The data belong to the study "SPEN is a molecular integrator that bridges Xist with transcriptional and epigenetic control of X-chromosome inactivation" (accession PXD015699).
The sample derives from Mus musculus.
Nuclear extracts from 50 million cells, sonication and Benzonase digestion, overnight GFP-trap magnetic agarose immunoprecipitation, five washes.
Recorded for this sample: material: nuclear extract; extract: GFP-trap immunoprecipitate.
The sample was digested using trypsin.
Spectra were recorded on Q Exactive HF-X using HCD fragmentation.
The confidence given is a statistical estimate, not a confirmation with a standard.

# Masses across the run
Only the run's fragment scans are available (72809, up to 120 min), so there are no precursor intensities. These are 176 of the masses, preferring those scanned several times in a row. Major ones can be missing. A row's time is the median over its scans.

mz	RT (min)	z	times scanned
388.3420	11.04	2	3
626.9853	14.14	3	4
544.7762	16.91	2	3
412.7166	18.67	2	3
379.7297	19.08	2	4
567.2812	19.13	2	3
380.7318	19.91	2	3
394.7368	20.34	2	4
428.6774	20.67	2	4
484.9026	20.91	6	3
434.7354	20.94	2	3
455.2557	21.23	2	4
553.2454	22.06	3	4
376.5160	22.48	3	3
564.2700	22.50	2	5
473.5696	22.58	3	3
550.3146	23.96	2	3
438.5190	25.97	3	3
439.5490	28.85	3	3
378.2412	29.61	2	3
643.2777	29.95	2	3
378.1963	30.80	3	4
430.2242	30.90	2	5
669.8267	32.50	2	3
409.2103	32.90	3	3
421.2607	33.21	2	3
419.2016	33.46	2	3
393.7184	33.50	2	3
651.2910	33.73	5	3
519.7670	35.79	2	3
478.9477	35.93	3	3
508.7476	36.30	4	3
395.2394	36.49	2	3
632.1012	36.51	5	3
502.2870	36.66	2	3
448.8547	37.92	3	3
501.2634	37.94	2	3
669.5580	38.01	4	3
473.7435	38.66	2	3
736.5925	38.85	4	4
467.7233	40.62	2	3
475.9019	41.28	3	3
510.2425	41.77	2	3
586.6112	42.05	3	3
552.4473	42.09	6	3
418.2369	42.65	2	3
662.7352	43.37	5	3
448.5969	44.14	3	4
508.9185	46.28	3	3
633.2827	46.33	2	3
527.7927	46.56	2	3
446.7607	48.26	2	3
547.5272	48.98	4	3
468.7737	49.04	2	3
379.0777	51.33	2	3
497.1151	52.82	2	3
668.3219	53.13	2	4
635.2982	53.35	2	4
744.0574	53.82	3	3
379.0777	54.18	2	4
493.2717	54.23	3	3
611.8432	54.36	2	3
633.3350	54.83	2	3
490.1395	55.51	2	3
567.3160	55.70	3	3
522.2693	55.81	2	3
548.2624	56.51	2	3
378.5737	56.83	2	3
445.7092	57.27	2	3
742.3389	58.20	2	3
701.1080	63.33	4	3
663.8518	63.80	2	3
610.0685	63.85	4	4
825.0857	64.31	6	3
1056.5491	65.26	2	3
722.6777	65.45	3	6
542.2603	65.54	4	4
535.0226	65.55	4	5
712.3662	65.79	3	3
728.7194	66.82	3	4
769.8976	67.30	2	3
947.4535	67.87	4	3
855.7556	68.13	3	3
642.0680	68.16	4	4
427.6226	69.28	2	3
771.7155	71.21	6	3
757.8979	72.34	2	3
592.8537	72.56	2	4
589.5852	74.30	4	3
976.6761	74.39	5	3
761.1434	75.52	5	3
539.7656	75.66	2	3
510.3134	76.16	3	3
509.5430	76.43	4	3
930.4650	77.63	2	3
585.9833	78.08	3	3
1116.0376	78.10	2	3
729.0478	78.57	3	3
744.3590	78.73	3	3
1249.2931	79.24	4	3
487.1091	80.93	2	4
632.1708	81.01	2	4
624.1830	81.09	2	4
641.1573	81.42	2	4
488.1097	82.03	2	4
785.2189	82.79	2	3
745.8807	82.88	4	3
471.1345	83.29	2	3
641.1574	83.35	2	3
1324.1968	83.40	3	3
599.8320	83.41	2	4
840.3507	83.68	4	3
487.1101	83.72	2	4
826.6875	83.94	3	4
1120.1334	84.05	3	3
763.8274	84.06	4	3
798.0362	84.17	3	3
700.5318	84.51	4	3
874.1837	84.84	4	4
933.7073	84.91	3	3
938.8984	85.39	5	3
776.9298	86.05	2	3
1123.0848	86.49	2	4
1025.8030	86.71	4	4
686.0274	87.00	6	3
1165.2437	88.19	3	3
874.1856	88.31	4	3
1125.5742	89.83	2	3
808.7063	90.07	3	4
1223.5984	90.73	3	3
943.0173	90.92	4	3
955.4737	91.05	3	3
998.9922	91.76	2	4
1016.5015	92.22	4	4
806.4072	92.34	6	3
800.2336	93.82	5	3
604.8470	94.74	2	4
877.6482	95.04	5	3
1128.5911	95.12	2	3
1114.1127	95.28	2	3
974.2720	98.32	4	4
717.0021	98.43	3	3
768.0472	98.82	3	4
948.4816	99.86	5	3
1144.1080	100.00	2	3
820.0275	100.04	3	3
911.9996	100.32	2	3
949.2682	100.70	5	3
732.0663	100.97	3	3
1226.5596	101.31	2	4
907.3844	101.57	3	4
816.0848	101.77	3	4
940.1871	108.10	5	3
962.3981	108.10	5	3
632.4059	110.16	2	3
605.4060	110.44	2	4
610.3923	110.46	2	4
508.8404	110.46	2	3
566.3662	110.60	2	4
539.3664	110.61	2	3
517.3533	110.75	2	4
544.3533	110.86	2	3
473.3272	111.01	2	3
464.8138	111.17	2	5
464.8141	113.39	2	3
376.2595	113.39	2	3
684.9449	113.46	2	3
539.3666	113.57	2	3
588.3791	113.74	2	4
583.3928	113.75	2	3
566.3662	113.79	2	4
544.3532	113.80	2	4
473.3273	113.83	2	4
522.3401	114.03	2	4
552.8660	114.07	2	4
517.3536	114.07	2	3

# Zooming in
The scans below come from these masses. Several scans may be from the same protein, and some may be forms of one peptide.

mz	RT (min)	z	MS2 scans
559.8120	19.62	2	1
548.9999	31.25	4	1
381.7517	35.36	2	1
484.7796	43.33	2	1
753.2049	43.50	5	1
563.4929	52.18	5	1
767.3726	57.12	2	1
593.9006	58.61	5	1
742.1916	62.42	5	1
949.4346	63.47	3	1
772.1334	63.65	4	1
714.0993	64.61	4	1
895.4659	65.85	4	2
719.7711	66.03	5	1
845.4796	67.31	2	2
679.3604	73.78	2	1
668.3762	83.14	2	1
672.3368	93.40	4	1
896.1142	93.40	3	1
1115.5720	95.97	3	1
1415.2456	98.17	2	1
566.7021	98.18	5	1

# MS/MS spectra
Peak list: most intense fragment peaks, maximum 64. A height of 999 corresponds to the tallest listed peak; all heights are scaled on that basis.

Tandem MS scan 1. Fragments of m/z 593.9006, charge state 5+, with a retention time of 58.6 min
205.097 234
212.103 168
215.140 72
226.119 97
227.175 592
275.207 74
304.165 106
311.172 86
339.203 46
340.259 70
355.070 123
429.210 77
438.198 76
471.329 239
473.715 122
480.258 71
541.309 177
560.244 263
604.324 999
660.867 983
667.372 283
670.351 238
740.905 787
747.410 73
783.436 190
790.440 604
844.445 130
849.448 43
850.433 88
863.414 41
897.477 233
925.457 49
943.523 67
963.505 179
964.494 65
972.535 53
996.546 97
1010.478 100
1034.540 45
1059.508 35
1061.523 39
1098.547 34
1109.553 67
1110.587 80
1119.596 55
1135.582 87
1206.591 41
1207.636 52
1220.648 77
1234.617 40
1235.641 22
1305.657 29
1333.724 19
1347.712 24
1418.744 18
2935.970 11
Annotation:
275.207 → y2 +KK
849.448 → y7
963.505 → y8 +N
1034.540 → y9 +A
1135.582 → y10 +T
1347.712 → y12 +LV
1418.744 → y13 +A
1098.547 → y20^2
429.210 → b4
560.244 → b5 +M
1109.553 → b21^2
1061.523 → y19-NH3^2
226.119 → b2-H2O
Call: KDGQMLPGEDEPLHALVTANTMENVKK, 0.90

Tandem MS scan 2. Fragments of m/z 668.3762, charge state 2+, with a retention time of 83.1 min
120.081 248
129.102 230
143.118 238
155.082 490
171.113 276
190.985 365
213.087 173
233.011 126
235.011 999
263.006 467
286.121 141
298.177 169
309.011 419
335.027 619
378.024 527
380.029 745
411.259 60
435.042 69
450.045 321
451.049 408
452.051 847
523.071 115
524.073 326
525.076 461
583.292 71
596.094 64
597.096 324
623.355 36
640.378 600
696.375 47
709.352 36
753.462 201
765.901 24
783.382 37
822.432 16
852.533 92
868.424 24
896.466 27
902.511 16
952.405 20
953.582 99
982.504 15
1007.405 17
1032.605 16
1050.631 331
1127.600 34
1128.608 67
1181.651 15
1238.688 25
Annotation:
640.378 → y6
753.462 → y7 +I
852.533 → y8 +V
953.582 → y9 +T
1050.631 → y10 +P
1238.688 → y12 +GM
155.082 → b2 +PG
286.121 → b3 +M
583.292 → b6 +PTV
696.375 → b7 +I
623.355 → y6-NH3
1032.605 → y10-H2O
Call: PGMPTVIPPGLTR, 0.99

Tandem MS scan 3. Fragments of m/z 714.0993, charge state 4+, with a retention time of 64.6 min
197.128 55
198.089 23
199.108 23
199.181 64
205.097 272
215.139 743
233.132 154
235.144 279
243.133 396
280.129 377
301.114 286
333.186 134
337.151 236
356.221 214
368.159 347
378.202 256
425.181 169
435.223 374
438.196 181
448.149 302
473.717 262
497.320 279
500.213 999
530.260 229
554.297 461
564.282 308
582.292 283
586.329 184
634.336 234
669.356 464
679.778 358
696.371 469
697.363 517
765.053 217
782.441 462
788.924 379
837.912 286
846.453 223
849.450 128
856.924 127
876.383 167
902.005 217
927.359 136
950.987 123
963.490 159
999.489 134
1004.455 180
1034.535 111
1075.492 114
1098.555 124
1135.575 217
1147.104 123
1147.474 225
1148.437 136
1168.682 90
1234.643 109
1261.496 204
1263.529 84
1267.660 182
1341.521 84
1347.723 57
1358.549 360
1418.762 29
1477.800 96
Against scan 1, the neutral mass is about 112.10 Da lighter. The peaks in common include that scan's y7, y8, y9, y10, y12, y13 and y20^2. Moved by the same mass: that scan's b5 to 448.149 (b4 here).
Annotation:
849.450 → y7
963.490 → y8 +N
1034.535 → y9 +A
1135.575 → y10 +T
1234.643 → y11 +V
1347.723 → y12 +L
1418.762 → y13 +A
1098.555 → y20^2
765.053 → y21^3 +P
301.114 → b3 +DGQ
448.149 → b4 +M(ox)
Call: DGQM(ox)LPGEDEPLHALVTANTMENVKK, 0.90

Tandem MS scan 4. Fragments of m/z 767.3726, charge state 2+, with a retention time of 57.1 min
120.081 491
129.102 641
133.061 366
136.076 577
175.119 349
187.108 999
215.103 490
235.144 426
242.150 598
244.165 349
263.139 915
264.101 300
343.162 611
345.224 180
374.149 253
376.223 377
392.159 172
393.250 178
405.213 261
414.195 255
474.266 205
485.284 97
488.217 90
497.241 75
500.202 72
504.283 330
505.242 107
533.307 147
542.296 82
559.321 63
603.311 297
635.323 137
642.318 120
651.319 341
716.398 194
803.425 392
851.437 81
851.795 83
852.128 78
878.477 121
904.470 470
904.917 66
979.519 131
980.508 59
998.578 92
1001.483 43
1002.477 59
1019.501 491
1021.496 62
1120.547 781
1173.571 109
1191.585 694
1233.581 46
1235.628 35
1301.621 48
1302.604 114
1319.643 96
Annotation:
175.119 → y1 +R
345.224 → y3 +LG
474.266 → y4 +E
603.311 → y5 +E
716.398 → y6 +I
803.425 → y7 +S
904.470 → y8 +T
1019.501 → y9 +D
1120.547 → y10 +T
1191.585 → y11 +A
1319.643 → y12 +Q
215.103 → b2 +DV
343.162 → b3 +Q
414.195 → b4 +A
1302.604 → b12
1001.483 → y9-H2O
1002.477 → y9-NH3
1173.571 → y11-H2O
1301.621 → y12-H2O
651.319 → y12-H2O^2
187.108 → a2
Call: DVQATDTSIEELGR, 0.99

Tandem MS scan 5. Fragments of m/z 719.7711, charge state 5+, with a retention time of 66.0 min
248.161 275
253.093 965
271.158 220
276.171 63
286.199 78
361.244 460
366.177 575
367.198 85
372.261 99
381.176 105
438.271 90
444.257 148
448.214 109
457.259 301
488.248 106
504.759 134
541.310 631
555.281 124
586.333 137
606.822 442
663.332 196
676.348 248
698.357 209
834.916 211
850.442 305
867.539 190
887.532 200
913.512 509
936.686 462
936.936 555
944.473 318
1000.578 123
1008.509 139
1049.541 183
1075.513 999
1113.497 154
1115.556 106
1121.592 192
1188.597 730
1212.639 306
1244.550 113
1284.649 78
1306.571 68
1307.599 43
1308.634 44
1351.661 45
Annotation:
444.257 → y4
541.310 → y5 +P
271.158 → y5^2
1212.639 → y11
606.822 → y11^2
850.442 → y15^2
448.214 → b7^2
1008.509 → b8 +L
504.759 → b8^2
1121.592 → b9 +I
676.348 → b11^2 +TE
834.916 → b14^2 +M(ox)VA
367.198 → int. PPAT
381.176 → int. PPAD
488.248 → int. PDFK
Call: LEEERHTLITEM(ox)VALNPDFKPPADYKPPATR, 0.90

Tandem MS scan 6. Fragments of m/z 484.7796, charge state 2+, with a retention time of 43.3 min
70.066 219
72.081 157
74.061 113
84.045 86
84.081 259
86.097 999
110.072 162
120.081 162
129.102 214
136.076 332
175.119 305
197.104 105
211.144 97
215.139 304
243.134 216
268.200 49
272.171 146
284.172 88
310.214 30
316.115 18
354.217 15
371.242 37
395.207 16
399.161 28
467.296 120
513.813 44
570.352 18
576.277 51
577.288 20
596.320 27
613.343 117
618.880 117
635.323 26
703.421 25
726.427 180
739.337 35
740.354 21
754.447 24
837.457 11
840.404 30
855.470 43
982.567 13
Annotation:
175.119 → y1 +R
272.171 → y2 +P
371.242 → y3 +V
613.343 → y5 +QN
726.427 → y6 +L
855.470 → y7 +E
243.134 → b2 +LE
354.217 → y3-NH3
596.320 → y5-NH3
837.457 → y7-H2O
215.139 → a2
70.066 → immonium P
72.081 → immonium V
84.045 → immonium E-H2O
86.097 → immonium L/I
Call: LELQNVPR, 0.99

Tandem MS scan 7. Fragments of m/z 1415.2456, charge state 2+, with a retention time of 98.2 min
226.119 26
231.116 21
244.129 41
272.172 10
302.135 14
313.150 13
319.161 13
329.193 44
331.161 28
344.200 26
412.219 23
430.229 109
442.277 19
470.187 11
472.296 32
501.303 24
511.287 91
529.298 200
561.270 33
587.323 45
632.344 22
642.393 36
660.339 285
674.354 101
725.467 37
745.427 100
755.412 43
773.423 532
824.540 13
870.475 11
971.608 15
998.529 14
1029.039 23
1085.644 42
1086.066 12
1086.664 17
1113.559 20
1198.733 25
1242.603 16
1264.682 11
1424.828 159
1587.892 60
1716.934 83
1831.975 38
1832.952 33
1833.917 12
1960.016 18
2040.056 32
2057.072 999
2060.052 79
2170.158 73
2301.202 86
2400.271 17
Annotation:
272.172 → y2 +PR
329.193 → y3 +G
442.277 → y4 +I
725.467 → y7 +GLL
824.540 → y8 +V
971.608 → y9 +F
1085.644 → y10 +N
1198.733 → y11 +I
1424.828 → y13 +PE
1587.892 → y14 +Y
1716.934 → y15 +E
1831.975 → y16 +D
1960.016 → y17 +Q
2057.072 → y18 +P
1029.039 → y18^2
2170.158 → y19 +I
2301.202 → y20 +M
2400.271 → y21 +V
1264.682 → y22^2 +K
302.135 → b3 +VSD
430.229 → b4 +K
529.298 → b5 +V
660.339 → b6 +M
773.423 → b7 +I
870.475 → b8 +P
998.529 → b9 +Q
1113.559 → b10 +D
1242.603 → b11 +E
2040.056 → y18-NH3
412.219 → b4-H2O
511.287 → b5-H2O
755.412 → b7-H2O
501.303 → a5
632.344 → a6
745.427 → a7
226.119 → int. PQ
231.116 → int. VM
244.129 → int. DK
313.150 → int. SDK-H2O
331.161 → int. SDK
344.200 → int. VMI
470.187 → int. PQDE
472.296 → int. KVMI
Call: VSDKVMIPQDEYPEINFVGLLIGPR, 0.99

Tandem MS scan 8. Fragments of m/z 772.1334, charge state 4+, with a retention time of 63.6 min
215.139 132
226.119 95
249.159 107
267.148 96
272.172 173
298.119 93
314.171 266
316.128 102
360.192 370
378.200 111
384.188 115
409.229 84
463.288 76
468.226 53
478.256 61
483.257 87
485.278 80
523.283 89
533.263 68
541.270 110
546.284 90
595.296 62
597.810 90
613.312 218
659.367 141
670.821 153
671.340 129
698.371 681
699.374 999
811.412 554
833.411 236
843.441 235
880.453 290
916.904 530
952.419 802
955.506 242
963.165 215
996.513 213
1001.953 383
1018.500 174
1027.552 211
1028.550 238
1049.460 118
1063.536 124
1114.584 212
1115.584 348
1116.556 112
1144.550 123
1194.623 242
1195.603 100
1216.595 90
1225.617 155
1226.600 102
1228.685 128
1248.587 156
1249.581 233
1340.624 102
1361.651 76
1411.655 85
Annotation: none made
Call: none found

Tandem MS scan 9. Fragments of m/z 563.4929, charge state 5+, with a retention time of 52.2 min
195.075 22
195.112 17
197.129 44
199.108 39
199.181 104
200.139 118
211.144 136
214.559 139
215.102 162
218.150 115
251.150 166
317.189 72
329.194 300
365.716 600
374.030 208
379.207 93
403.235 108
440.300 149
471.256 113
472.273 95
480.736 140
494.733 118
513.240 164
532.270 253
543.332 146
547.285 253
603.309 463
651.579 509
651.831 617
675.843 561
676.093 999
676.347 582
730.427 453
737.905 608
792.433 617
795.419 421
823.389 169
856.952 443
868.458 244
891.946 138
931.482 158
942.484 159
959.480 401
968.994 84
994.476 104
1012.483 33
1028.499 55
Annotation:
329.194 → y3 +PGR
543.332 → y5 +TL
792.433 → y14^2
856.952 → y15^2 +E
968.994 → y17^2 +SH
211.144 → b2 +IP
Call: IPPRGSDGPSHESEDFPRPLVTLPGR, 0.60 / another sequence or form, 0.40

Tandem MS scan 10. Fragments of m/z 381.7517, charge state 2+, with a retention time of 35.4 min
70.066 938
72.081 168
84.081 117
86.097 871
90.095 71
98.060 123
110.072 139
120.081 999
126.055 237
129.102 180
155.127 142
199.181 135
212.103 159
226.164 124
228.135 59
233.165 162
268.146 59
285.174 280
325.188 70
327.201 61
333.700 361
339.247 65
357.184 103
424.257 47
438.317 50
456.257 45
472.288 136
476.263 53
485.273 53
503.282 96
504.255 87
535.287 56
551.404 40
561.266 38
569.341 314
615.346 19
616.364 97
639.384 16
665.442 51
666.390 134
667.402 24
Annotation:
155.127 → y1 +K(+8)
226.164 → y2 +A
339.247 → y3 +L
438.317 → y4 +V
325.188 → b3 +SR(+10)A
424.257 → b4 +V
72.081 → immonium V
86.097 → immonium L/I
Call: SR(+10)AVLAK(+8), 0.40 / another sequence or form, 0.60

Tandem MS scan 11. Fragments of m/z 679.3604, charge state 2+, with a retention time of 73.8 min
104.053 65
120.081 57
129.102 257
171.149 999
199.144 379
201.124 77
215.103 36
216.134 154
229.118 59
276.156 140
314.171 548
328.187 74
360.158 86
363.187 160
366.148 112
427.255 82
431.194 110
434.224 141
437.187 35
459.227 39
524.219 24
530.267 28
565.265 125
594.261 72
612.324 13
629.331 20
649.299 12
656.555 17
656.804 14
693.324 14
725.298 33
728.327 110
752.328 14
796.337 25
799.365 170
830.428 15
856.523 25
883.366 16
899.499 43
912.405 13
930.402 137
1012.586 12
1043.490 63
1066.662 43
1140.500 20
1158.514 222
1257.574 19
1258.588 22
Annotation: none made
Call: not identified

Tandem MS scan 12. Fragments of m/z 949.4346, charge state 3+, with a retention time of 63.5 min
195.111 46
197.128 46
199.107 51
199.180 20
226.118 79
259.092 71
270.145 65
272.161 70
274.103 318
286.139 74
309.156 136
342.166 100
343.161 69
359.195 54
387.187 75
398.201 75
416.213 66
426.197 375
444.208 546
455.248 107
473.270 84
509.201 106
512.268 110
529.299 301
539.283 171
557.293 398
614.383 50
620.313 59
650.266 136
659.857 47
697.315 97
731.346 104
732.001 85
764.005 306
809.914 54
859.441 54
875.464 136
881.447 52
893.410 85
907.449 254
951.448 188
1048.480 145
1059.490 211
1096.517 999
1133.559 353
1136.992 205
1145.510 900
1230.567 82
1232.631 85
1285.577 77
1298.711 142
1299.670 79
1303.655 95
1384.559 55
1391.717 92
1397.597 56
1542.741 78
Annotation:
697.315 → y6
907.449 → y8 +PI
1397.597 → y12
1145.510 → y20^2
1230.567 → y22^2 +GI
274.103 → b3 +TGD
387.187 → b4 +L
444.208 → b5 +G
557.293 → b6 +I
1542.741 → y14-H3PO4
1096.517 → y20-H3PO4^2
1136.992 → y20-NH3^2
426.197 → b5-H2O
539.283 → b6-H2O
359.195 → a4
416.213 → a5
529.299 → a6
195.111 → int. PP
286.139 → int. GDL
309.156 → int. PPN
343.161 → int. GDLG
Call: TGDLGIPPNPEDRSPS(ph)PEPIYNSEGK, 0.55 / TGDLGIPPNPEDRS(ph)PSPEPIYNSEGK, 0.20 / another sequence or form, 0.25
Too few site-determining ions to place the modification firmly.

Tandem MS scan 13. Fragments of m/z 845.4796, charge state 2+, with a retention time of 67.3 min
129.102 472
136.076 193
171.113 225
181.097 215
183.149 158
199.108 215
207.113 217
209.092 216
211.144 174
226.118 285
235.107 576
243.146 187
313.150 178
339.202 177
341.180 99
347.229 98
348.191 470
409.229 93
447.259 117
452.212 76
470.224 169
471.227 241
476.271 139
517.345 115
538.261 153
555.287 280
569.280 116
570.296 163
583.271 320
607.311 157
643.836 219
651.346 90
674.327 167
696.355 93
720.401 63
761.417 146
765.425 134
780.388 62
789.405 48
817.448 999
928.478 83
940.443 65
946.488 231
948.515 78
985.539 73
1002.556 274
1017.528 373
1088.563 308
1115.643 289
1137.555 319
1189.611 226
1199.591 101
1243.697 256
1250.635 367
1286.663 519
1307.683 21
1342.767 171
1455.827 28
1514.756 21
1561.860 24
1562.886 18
Annotation:
517.345 → y4
761.417 → y6 +ED
1002.556 → y8 +QI
1115.643 → y9 +L
1243.697 → y10 +Q
1342.767 → y11 +V
235.107 → b2 +AY
348.191 → b3 +I
447.259 → b4 +V
129.102 → y1-H2O
985.539 → y8-NH3
207.113 → a2
136.076 → immonium Y
Call: AYIVQLQIEDLTRK, 0.99
Probably co-isolated: NKPSQPLQEDLPTAAEPLMEVTK (3+), giving b2 243.146, y3 347.229, y4 476.271, b5 555.287, y5 607.311, b7 765.425, y7 817.448, y8 946.488, y9 1017.528, y10 1088.563, b10 1137.555, y11 1189.611, b11 1250.635, y12 1286.663

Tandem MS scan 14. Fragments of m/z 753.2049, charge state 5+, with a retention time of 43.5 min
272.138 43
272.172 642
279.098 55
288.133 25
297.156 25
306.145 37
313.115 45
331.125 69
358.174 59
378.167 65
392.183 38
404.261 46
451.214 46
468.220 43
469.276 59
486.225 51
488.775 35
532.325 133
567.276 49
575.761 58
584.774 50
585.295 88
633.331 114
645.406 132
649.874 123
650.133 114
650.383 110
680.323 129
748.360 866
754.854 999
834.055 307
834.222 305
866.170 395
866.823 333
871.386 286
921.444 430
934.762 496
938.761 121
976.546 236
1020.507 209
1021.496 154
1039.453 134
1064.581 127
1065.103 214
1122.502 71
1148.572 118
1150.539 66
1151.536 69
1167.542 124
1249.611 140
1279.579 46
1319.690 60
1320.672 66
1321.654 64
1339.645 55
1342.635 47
Annotation: none made
Call: unknown
Part of the spectrum fits: NAATQVYSGDNIPR (2+), giving y2 272.172, b4 358.174, b6 585.295, b7 748.360, y8 921.444, y9 1020.507, y10 1148.572, y11 1249.611

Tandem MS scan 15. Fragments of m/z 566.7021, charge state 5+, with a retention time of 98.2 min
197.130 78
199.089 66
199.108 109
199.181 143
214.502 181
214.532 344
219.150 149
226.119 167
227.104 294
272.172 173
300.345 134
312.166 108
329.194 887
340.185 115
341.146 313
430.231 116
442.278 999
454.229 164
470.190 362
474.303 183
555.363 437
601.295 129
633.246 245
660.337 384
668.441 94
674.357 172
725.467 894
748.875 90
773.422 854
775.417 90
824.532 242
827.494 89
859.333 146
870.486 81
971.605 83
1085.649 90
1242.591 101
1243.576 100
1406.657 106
Same neutral mass as scan 7, in a different charge state and at about the same time. Shared peaks include scan 7's b11, y2, y3, y4, y7, y8, y9 and y10.
Annotation:
272.172 → y2 +PR
329.194 → y3 +G
442.278 → y4 +I
555.363 → y5 +L
668.441 → y6 +L
725.467 → y7 +G
824.532 → y8 +V
971.605 → y9 +F
1085.649 → y10 +N
430.231 → b4
660.337 → b6 +VM
773.422 → b7 +I
870.486 → b8 +P
1242.591 → b11 +QDE
312.166 → y3-NH3
199.108 → int. PE-CO
226.119 → int. PQ
227.104 → int. PE
340.185 → int. PEI
341.146 → int. PQD
454.229 → int. IPQD
470.190 → int. PQDE
601.295 → int. PEINF
Call: VSDKVMIPQDEYPEINFVGLLIGPR, 0.99

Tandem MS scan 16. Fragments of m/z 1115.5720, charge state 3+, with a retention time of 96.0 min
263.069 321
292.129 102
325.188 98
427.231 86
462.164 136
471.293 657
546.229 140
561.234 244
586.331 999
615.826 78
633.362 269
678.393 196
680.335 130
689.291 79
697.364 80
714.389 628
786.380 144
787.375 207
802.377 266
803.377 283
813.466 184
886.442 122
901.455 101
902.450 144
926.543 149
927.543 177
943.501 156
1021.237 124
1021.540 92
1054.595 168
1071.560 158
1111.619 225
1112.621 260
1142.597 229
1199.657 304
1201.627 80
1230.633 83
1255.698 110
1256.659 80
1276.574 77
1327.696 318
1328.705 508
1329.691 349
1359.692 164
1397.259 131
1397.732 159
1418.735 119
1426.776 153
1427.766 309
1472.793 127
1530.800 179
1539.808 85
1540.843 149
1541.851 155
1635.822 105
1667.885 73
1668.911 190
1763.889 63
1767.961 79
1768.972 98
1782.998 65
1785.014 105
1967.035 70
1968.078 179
Annotation:
471.293 → y4
943.501 → y8
1071.560 → y9 +Q
1142.597 → y10 +A
1255.698 → y11 +L
1418.735 → y12 +Y
678.393 → b7
1230.633 → b13
615.826 → b13^2
1359.692 → b14 +E
1472.793 → b15 +L
1635.822 → b16 +Y
1763.889 → b17 +Q
Call: HLGLGSLPSPAEAELYQYYLAQNMNLPNLK, 0.90

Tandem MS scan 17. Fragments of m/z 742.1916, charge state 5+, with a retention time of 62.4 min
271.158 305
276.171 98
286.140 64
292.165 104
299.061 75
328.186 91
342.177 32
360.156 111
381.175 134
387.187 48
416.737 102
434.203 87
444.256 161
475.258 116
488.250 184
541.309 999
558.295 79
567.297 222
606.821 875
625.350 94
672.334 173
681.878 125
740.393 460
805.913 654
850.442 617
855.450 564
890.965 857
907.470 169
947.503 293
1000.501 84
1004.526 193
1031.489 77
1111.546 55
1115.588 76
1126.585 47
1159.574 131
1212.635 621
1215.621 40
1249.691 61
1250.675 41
Relative to scan 5, the neutral mass is about 112.10 Da heavier. Shared peaks include that scan's y4, y5, y5^2, y11, y11^2 and y15^2. Shifted by that mass, divided by the ion's charge: scan 5's b14^2 to 890.965 (b15^2 here).
Annotation:
444.256 → y4
541.309 → y5 +P
271.158 → y5^2
416.737 → y7^2 +YK
1115.588 → y10 +PAD
558.295 → y10^2
1212.635 → y11 +P
606.821 → y11^2
850.442 → y15^2
567.297 → y15^3
907.470 → y16^2 +N
1249.691 → b10
625.350 → b10^2
740.393 → b12^2 +TE
805.913 → b13^2 +M
855.450 → b14^2 +V
890.965 → b15^2 +A
1004.526 → b17^2 +LN
276.171 → int. FK
292.165 → int. YK
360.156 → int. EMV
381.175 → int. PPAD
488.250 → int. PDFK
672.334 → int. PPADYK
Call: KLEEERHTLITEMVALNPDFKPPADYKPPATR, 0.90

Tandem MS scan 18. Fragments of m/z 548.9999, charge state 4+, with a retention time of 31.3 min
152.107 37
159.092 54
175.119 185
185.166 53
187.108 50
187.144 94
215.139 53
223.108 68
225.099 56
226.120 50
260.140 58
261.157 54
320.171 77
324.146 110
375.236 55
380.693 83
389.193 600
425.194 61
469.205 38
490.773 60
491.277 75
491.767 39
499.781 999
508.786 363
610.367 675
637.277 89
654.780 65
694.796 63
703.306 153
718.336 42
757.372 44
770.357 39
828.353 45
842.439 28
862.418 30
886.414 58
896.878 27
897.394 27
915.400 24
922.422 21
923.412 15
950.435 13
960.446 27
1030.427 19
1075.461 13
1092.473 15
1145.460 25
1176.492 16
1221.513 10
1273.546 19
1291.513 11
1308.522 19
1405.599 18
Annotation:
261.157 → y2 +KN
862.418 → y7
1092.473 → y9 +DD
1221.513 → y10 +E
654.780 → y11^2 +S
1405.599 → y12 +P
703.306 → y12^2
469.205 → y12^3
828.353 → y14^2 +SY
896.878 → y15^2 +H
215.139 → b2 +LT
1075.461 → y9-NH3
1291.513 → y11-NH3
694.796 → y12-NH3^2
770.357 → b6-H2O
187.144 → a2
159.092 → immonium W
Call: LTWHSYPSEDDDKKDDKN, 0.99

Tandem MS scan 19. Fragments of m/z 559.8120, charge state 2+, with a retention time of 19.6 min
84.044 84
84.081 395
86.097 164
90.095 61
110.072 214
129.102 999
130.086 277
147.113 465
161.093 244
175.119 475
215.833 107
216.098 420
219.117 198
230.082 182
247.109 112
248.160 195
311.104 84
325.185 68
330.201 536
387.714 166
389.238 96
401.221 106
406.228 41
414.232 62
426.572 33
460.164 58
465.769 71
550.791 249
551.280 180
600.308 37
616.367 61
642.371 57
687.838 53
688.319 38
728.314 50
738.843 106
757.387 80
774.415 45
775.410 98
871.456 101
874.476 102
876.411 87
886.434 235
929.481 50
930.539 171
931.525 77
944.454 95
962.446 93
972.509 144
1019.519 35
Annotation:
147.113 → y1 +K
248.160 → y2 +T
406.228 → y4 +GT
616.367 → y6 +PL
930.539 → y9 +TGR
465.769 → y9^2
600.308 → b6
871.456 → b9 +LGT
972.509 → b10 +T
129.102 → y1-H2O
130.086 → y1-NH3
161.093 → a2
84.081 → immonium K-NH3
86.097 → immonium L/I
Call: TSTGRPLGTTK, 0.99

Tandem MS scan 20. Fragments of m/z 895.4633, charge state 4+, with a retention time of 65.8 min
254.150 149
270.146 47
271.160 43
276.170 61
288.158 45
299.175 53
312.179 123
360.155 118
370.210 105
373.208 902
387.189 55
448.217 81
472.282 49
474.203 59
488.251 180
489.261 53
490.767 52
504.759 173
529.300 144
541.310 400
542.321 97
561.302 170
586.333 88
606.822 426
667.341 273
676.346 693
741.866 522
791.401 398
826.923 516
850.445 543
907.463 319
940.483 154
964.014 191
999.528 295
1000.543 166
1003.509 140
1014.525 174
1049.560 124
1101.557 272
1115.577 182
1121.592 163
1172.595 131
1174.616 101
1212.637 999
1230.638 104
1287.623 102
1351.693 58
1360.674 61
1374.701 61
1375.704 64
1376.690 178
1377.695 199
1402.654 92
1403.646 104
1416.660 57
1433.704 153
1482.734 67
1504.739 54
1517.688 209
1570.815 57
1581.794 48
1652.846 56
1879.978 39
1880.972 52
Against scan 5, this peptide measures about 16.00 Da lighter. Shared peaks include that scan's b8^2, b9, b11^2, y5, y5^2, y11, y11^2 and y15^2. Moved by the same mass, divided by the ion's charge: scan 5's b14^2 to 826.923.
Annotation:
276.170 → y2 +TR
541.310 → y5 +PPA
271.160 → y5^2
1115.577 → y10
1212.637 → y11 +P
606.822 → y11^2
850.445 → y15^2
907.463 → y16^2 +N
964.014 → y17^2 +L
999.528 → y18^2 +A
448.217 → b7^2
504.759 → b8^2 +L
1121.592 → b9 +I
561.302 → b9^2
1351.693 → b11 +TE
676.346 → b11^2
1482.734 → b12 +M
741.866 → b12^2
1581.794 → b13 +V
791.401 → b13^2
1652.846 → b14 +A
826.923 → b14^2
940.483 → b16^2 +LN
667.341 → b11-H2O^2
270.146 → int. PAT
360.155 → int. PDF
488.251 → int. PDFK
Call: LEEERHTLITEMVALNPDFKPPADYKPPATR, 0.90
Probably co-isolated: ATVDDDASGWELGVPEK (2+), giving y3 373.208, b4 387.189, y5 529.300, y9 1014.525, y10 1101.557, y11 1172.595, y12 1287.623, y13 1402.654

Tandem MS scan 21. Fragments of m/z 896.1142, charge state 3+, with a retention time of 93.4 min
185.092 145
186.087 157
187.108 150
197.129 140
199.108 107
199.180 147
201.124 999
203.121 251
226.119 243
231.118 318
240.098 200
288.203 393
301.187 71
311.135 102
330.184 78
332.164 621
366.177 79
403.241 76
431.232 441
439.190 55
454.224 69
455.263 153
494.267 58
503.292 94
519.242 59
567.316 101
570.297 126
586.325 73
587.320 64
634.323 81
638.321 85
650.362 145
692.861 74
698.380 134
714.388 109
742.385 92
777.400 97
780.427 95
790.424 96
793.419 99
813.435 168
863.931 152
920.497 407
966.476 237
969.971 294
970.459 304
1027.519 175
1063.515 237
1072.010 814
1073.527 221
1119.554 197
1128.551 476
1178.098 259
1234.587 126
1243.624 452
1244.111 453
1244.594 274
Annotation:
455.263 → y4
570.297 → y5 +D
698.380 → y6 +K
1072.010 → y18^2
1128.551 → y19^2 +I
1178.098 → y20^2 +V
1243.624 → y21^2 +M
201.124 → b2 +TV
332.164 → b3 +M
431.232 → b4 +V
1027.519 → b9
187.108 → y2-H2O
1063.515 → y18-NH3^2
1119.554 → y19-H2O^2
1234.587 → y21-H2O^2
403.241 → a4
203.121 → int. VM-CO
231.118 → int. VM
330.184 → int. VMV
366.177 → int. DHL
Call: TVMVIPDDRMNEIMETLKDHLSV, 0.90

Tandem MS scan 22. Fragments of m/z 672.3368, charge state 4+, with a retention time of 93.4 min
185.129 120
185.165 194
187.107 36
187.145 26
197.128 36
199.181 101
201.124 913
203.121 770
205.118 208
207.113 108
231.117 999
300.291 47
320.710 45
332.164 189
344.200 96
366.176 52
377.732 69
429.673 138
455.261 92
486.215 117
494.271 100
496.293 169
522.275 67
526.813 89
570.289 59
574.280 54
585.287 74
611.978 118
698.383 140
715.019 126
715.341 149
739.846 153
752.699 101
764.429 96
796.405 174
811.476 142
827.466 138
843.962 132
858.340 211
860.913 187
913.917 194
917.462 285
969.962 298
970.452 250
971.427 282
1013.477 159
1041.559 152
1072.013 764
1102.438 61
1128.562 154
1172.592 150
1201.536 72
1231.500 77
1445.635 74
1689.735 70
Same neutral mass as scan 21, in a different charge state and at about the same time. Shared peaks include scan 21's b2, b3, y4, y5, y6, y18^2 and y19^2.
Annotation:
205.118 → y2 +SV
455.261 → y4 +HL
570.289 → y5 +D
698.383 → y6 +K
811.476 → y7 +L
1041.559 → y9 +ET
1172.592 → y10 +M
1072.013 → y18^2
1128.562 → y19^2 +I
752.699 → y19^3
201.124 → b2 +TV
332.164 → b3 +M
187.107 → y2-H2O
344.200 → int. MVI
366.176 → int. DHL
494.271 → int. LKDH
Call: TVMVIPDDRMNEIMETLKDHLSV, 0.99

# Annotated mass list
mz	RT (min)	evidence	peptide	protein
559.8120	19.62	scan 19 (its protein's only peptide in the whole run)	TSTGRPLGTTK	UPF0461 protein C5orf24 homolog (Q80X32) (rests on one peptide)
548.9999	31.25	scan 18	LTWHSYPSEDDDKKDDKN	Cbx1
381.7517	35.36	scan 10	SR(+10)AVLAK(+8) (only a guess)	Utp3, if the peptide is right
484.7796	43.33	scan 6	LELQNVPR	Trmt2a
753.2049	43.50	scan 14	unassigned	-
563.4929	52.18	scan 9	IPPRGSDGPSHESEDFPRPLVTLPGR (uncertain)	Sf1, if the peptide is right
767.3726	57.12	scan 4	DVQATDTSIEELGR	Stoml2
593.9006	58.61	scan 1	KDGQMLPGEDEPLHALVTANTMENVKK	Sf1
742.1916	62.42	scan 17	KLEEERHTLITEMVALNPDFKPPADYKPPATR	Sf1
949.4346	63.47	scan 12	TGDLGIPPNPEDRSPS(ph)PEPIYNSEGK (uncertain)	Sf1, if the peptide is right
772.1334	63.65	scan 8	unassigned	-
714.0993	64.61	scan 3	DGQM(ox)LPGEDEPLHALVTANTMENVKK	Sf1
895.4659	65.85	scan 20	LEEERHTLITEMVALNPDFKPPADYKPPATR	Sf1
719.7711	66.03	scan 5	LEEERHTLITEM(ox)VALNPDFKPPADYKPPATR	Sf1
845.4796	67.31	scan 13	AYIVQLQIEDLTRK	Sf1
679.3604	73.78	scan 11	unassigned	-
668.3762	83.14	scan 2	PGMPTVIPPGLTR	Sf1
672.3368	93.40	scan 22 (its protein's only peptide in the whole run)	TVMVIPDDRMNEIMETLKDHLSV	Bccip (rests on one peptide)
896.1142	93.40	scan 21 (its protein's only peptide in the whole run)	TVMVIPDDRMNEIMETLKDHLSV	Bccip (rests on one peptide)
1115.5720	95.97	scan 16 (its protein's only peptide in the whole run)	HLGLGSLPSPAEAELYQYYLAQNMNLPNLK	Zfhx3 (rests on one peptide)
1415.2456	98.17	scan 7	VSDKVMIPQDEYPEINFVGLLIGPR	Sf1
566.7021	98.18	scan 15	VSDKVMIPQDEYPEINFVGLLIGPR	Sf1

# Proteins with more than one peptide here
- Scans 1, 2, 3, 5, 7, 13, 15, 17 and 20: 7 peptides of Splicing factor 1 (Sf1, Q64213). These scans cover residues 34-46, 51-64, 104-160 and 191-217 of its 653 residues. Scans 9 and 12 may belong here too.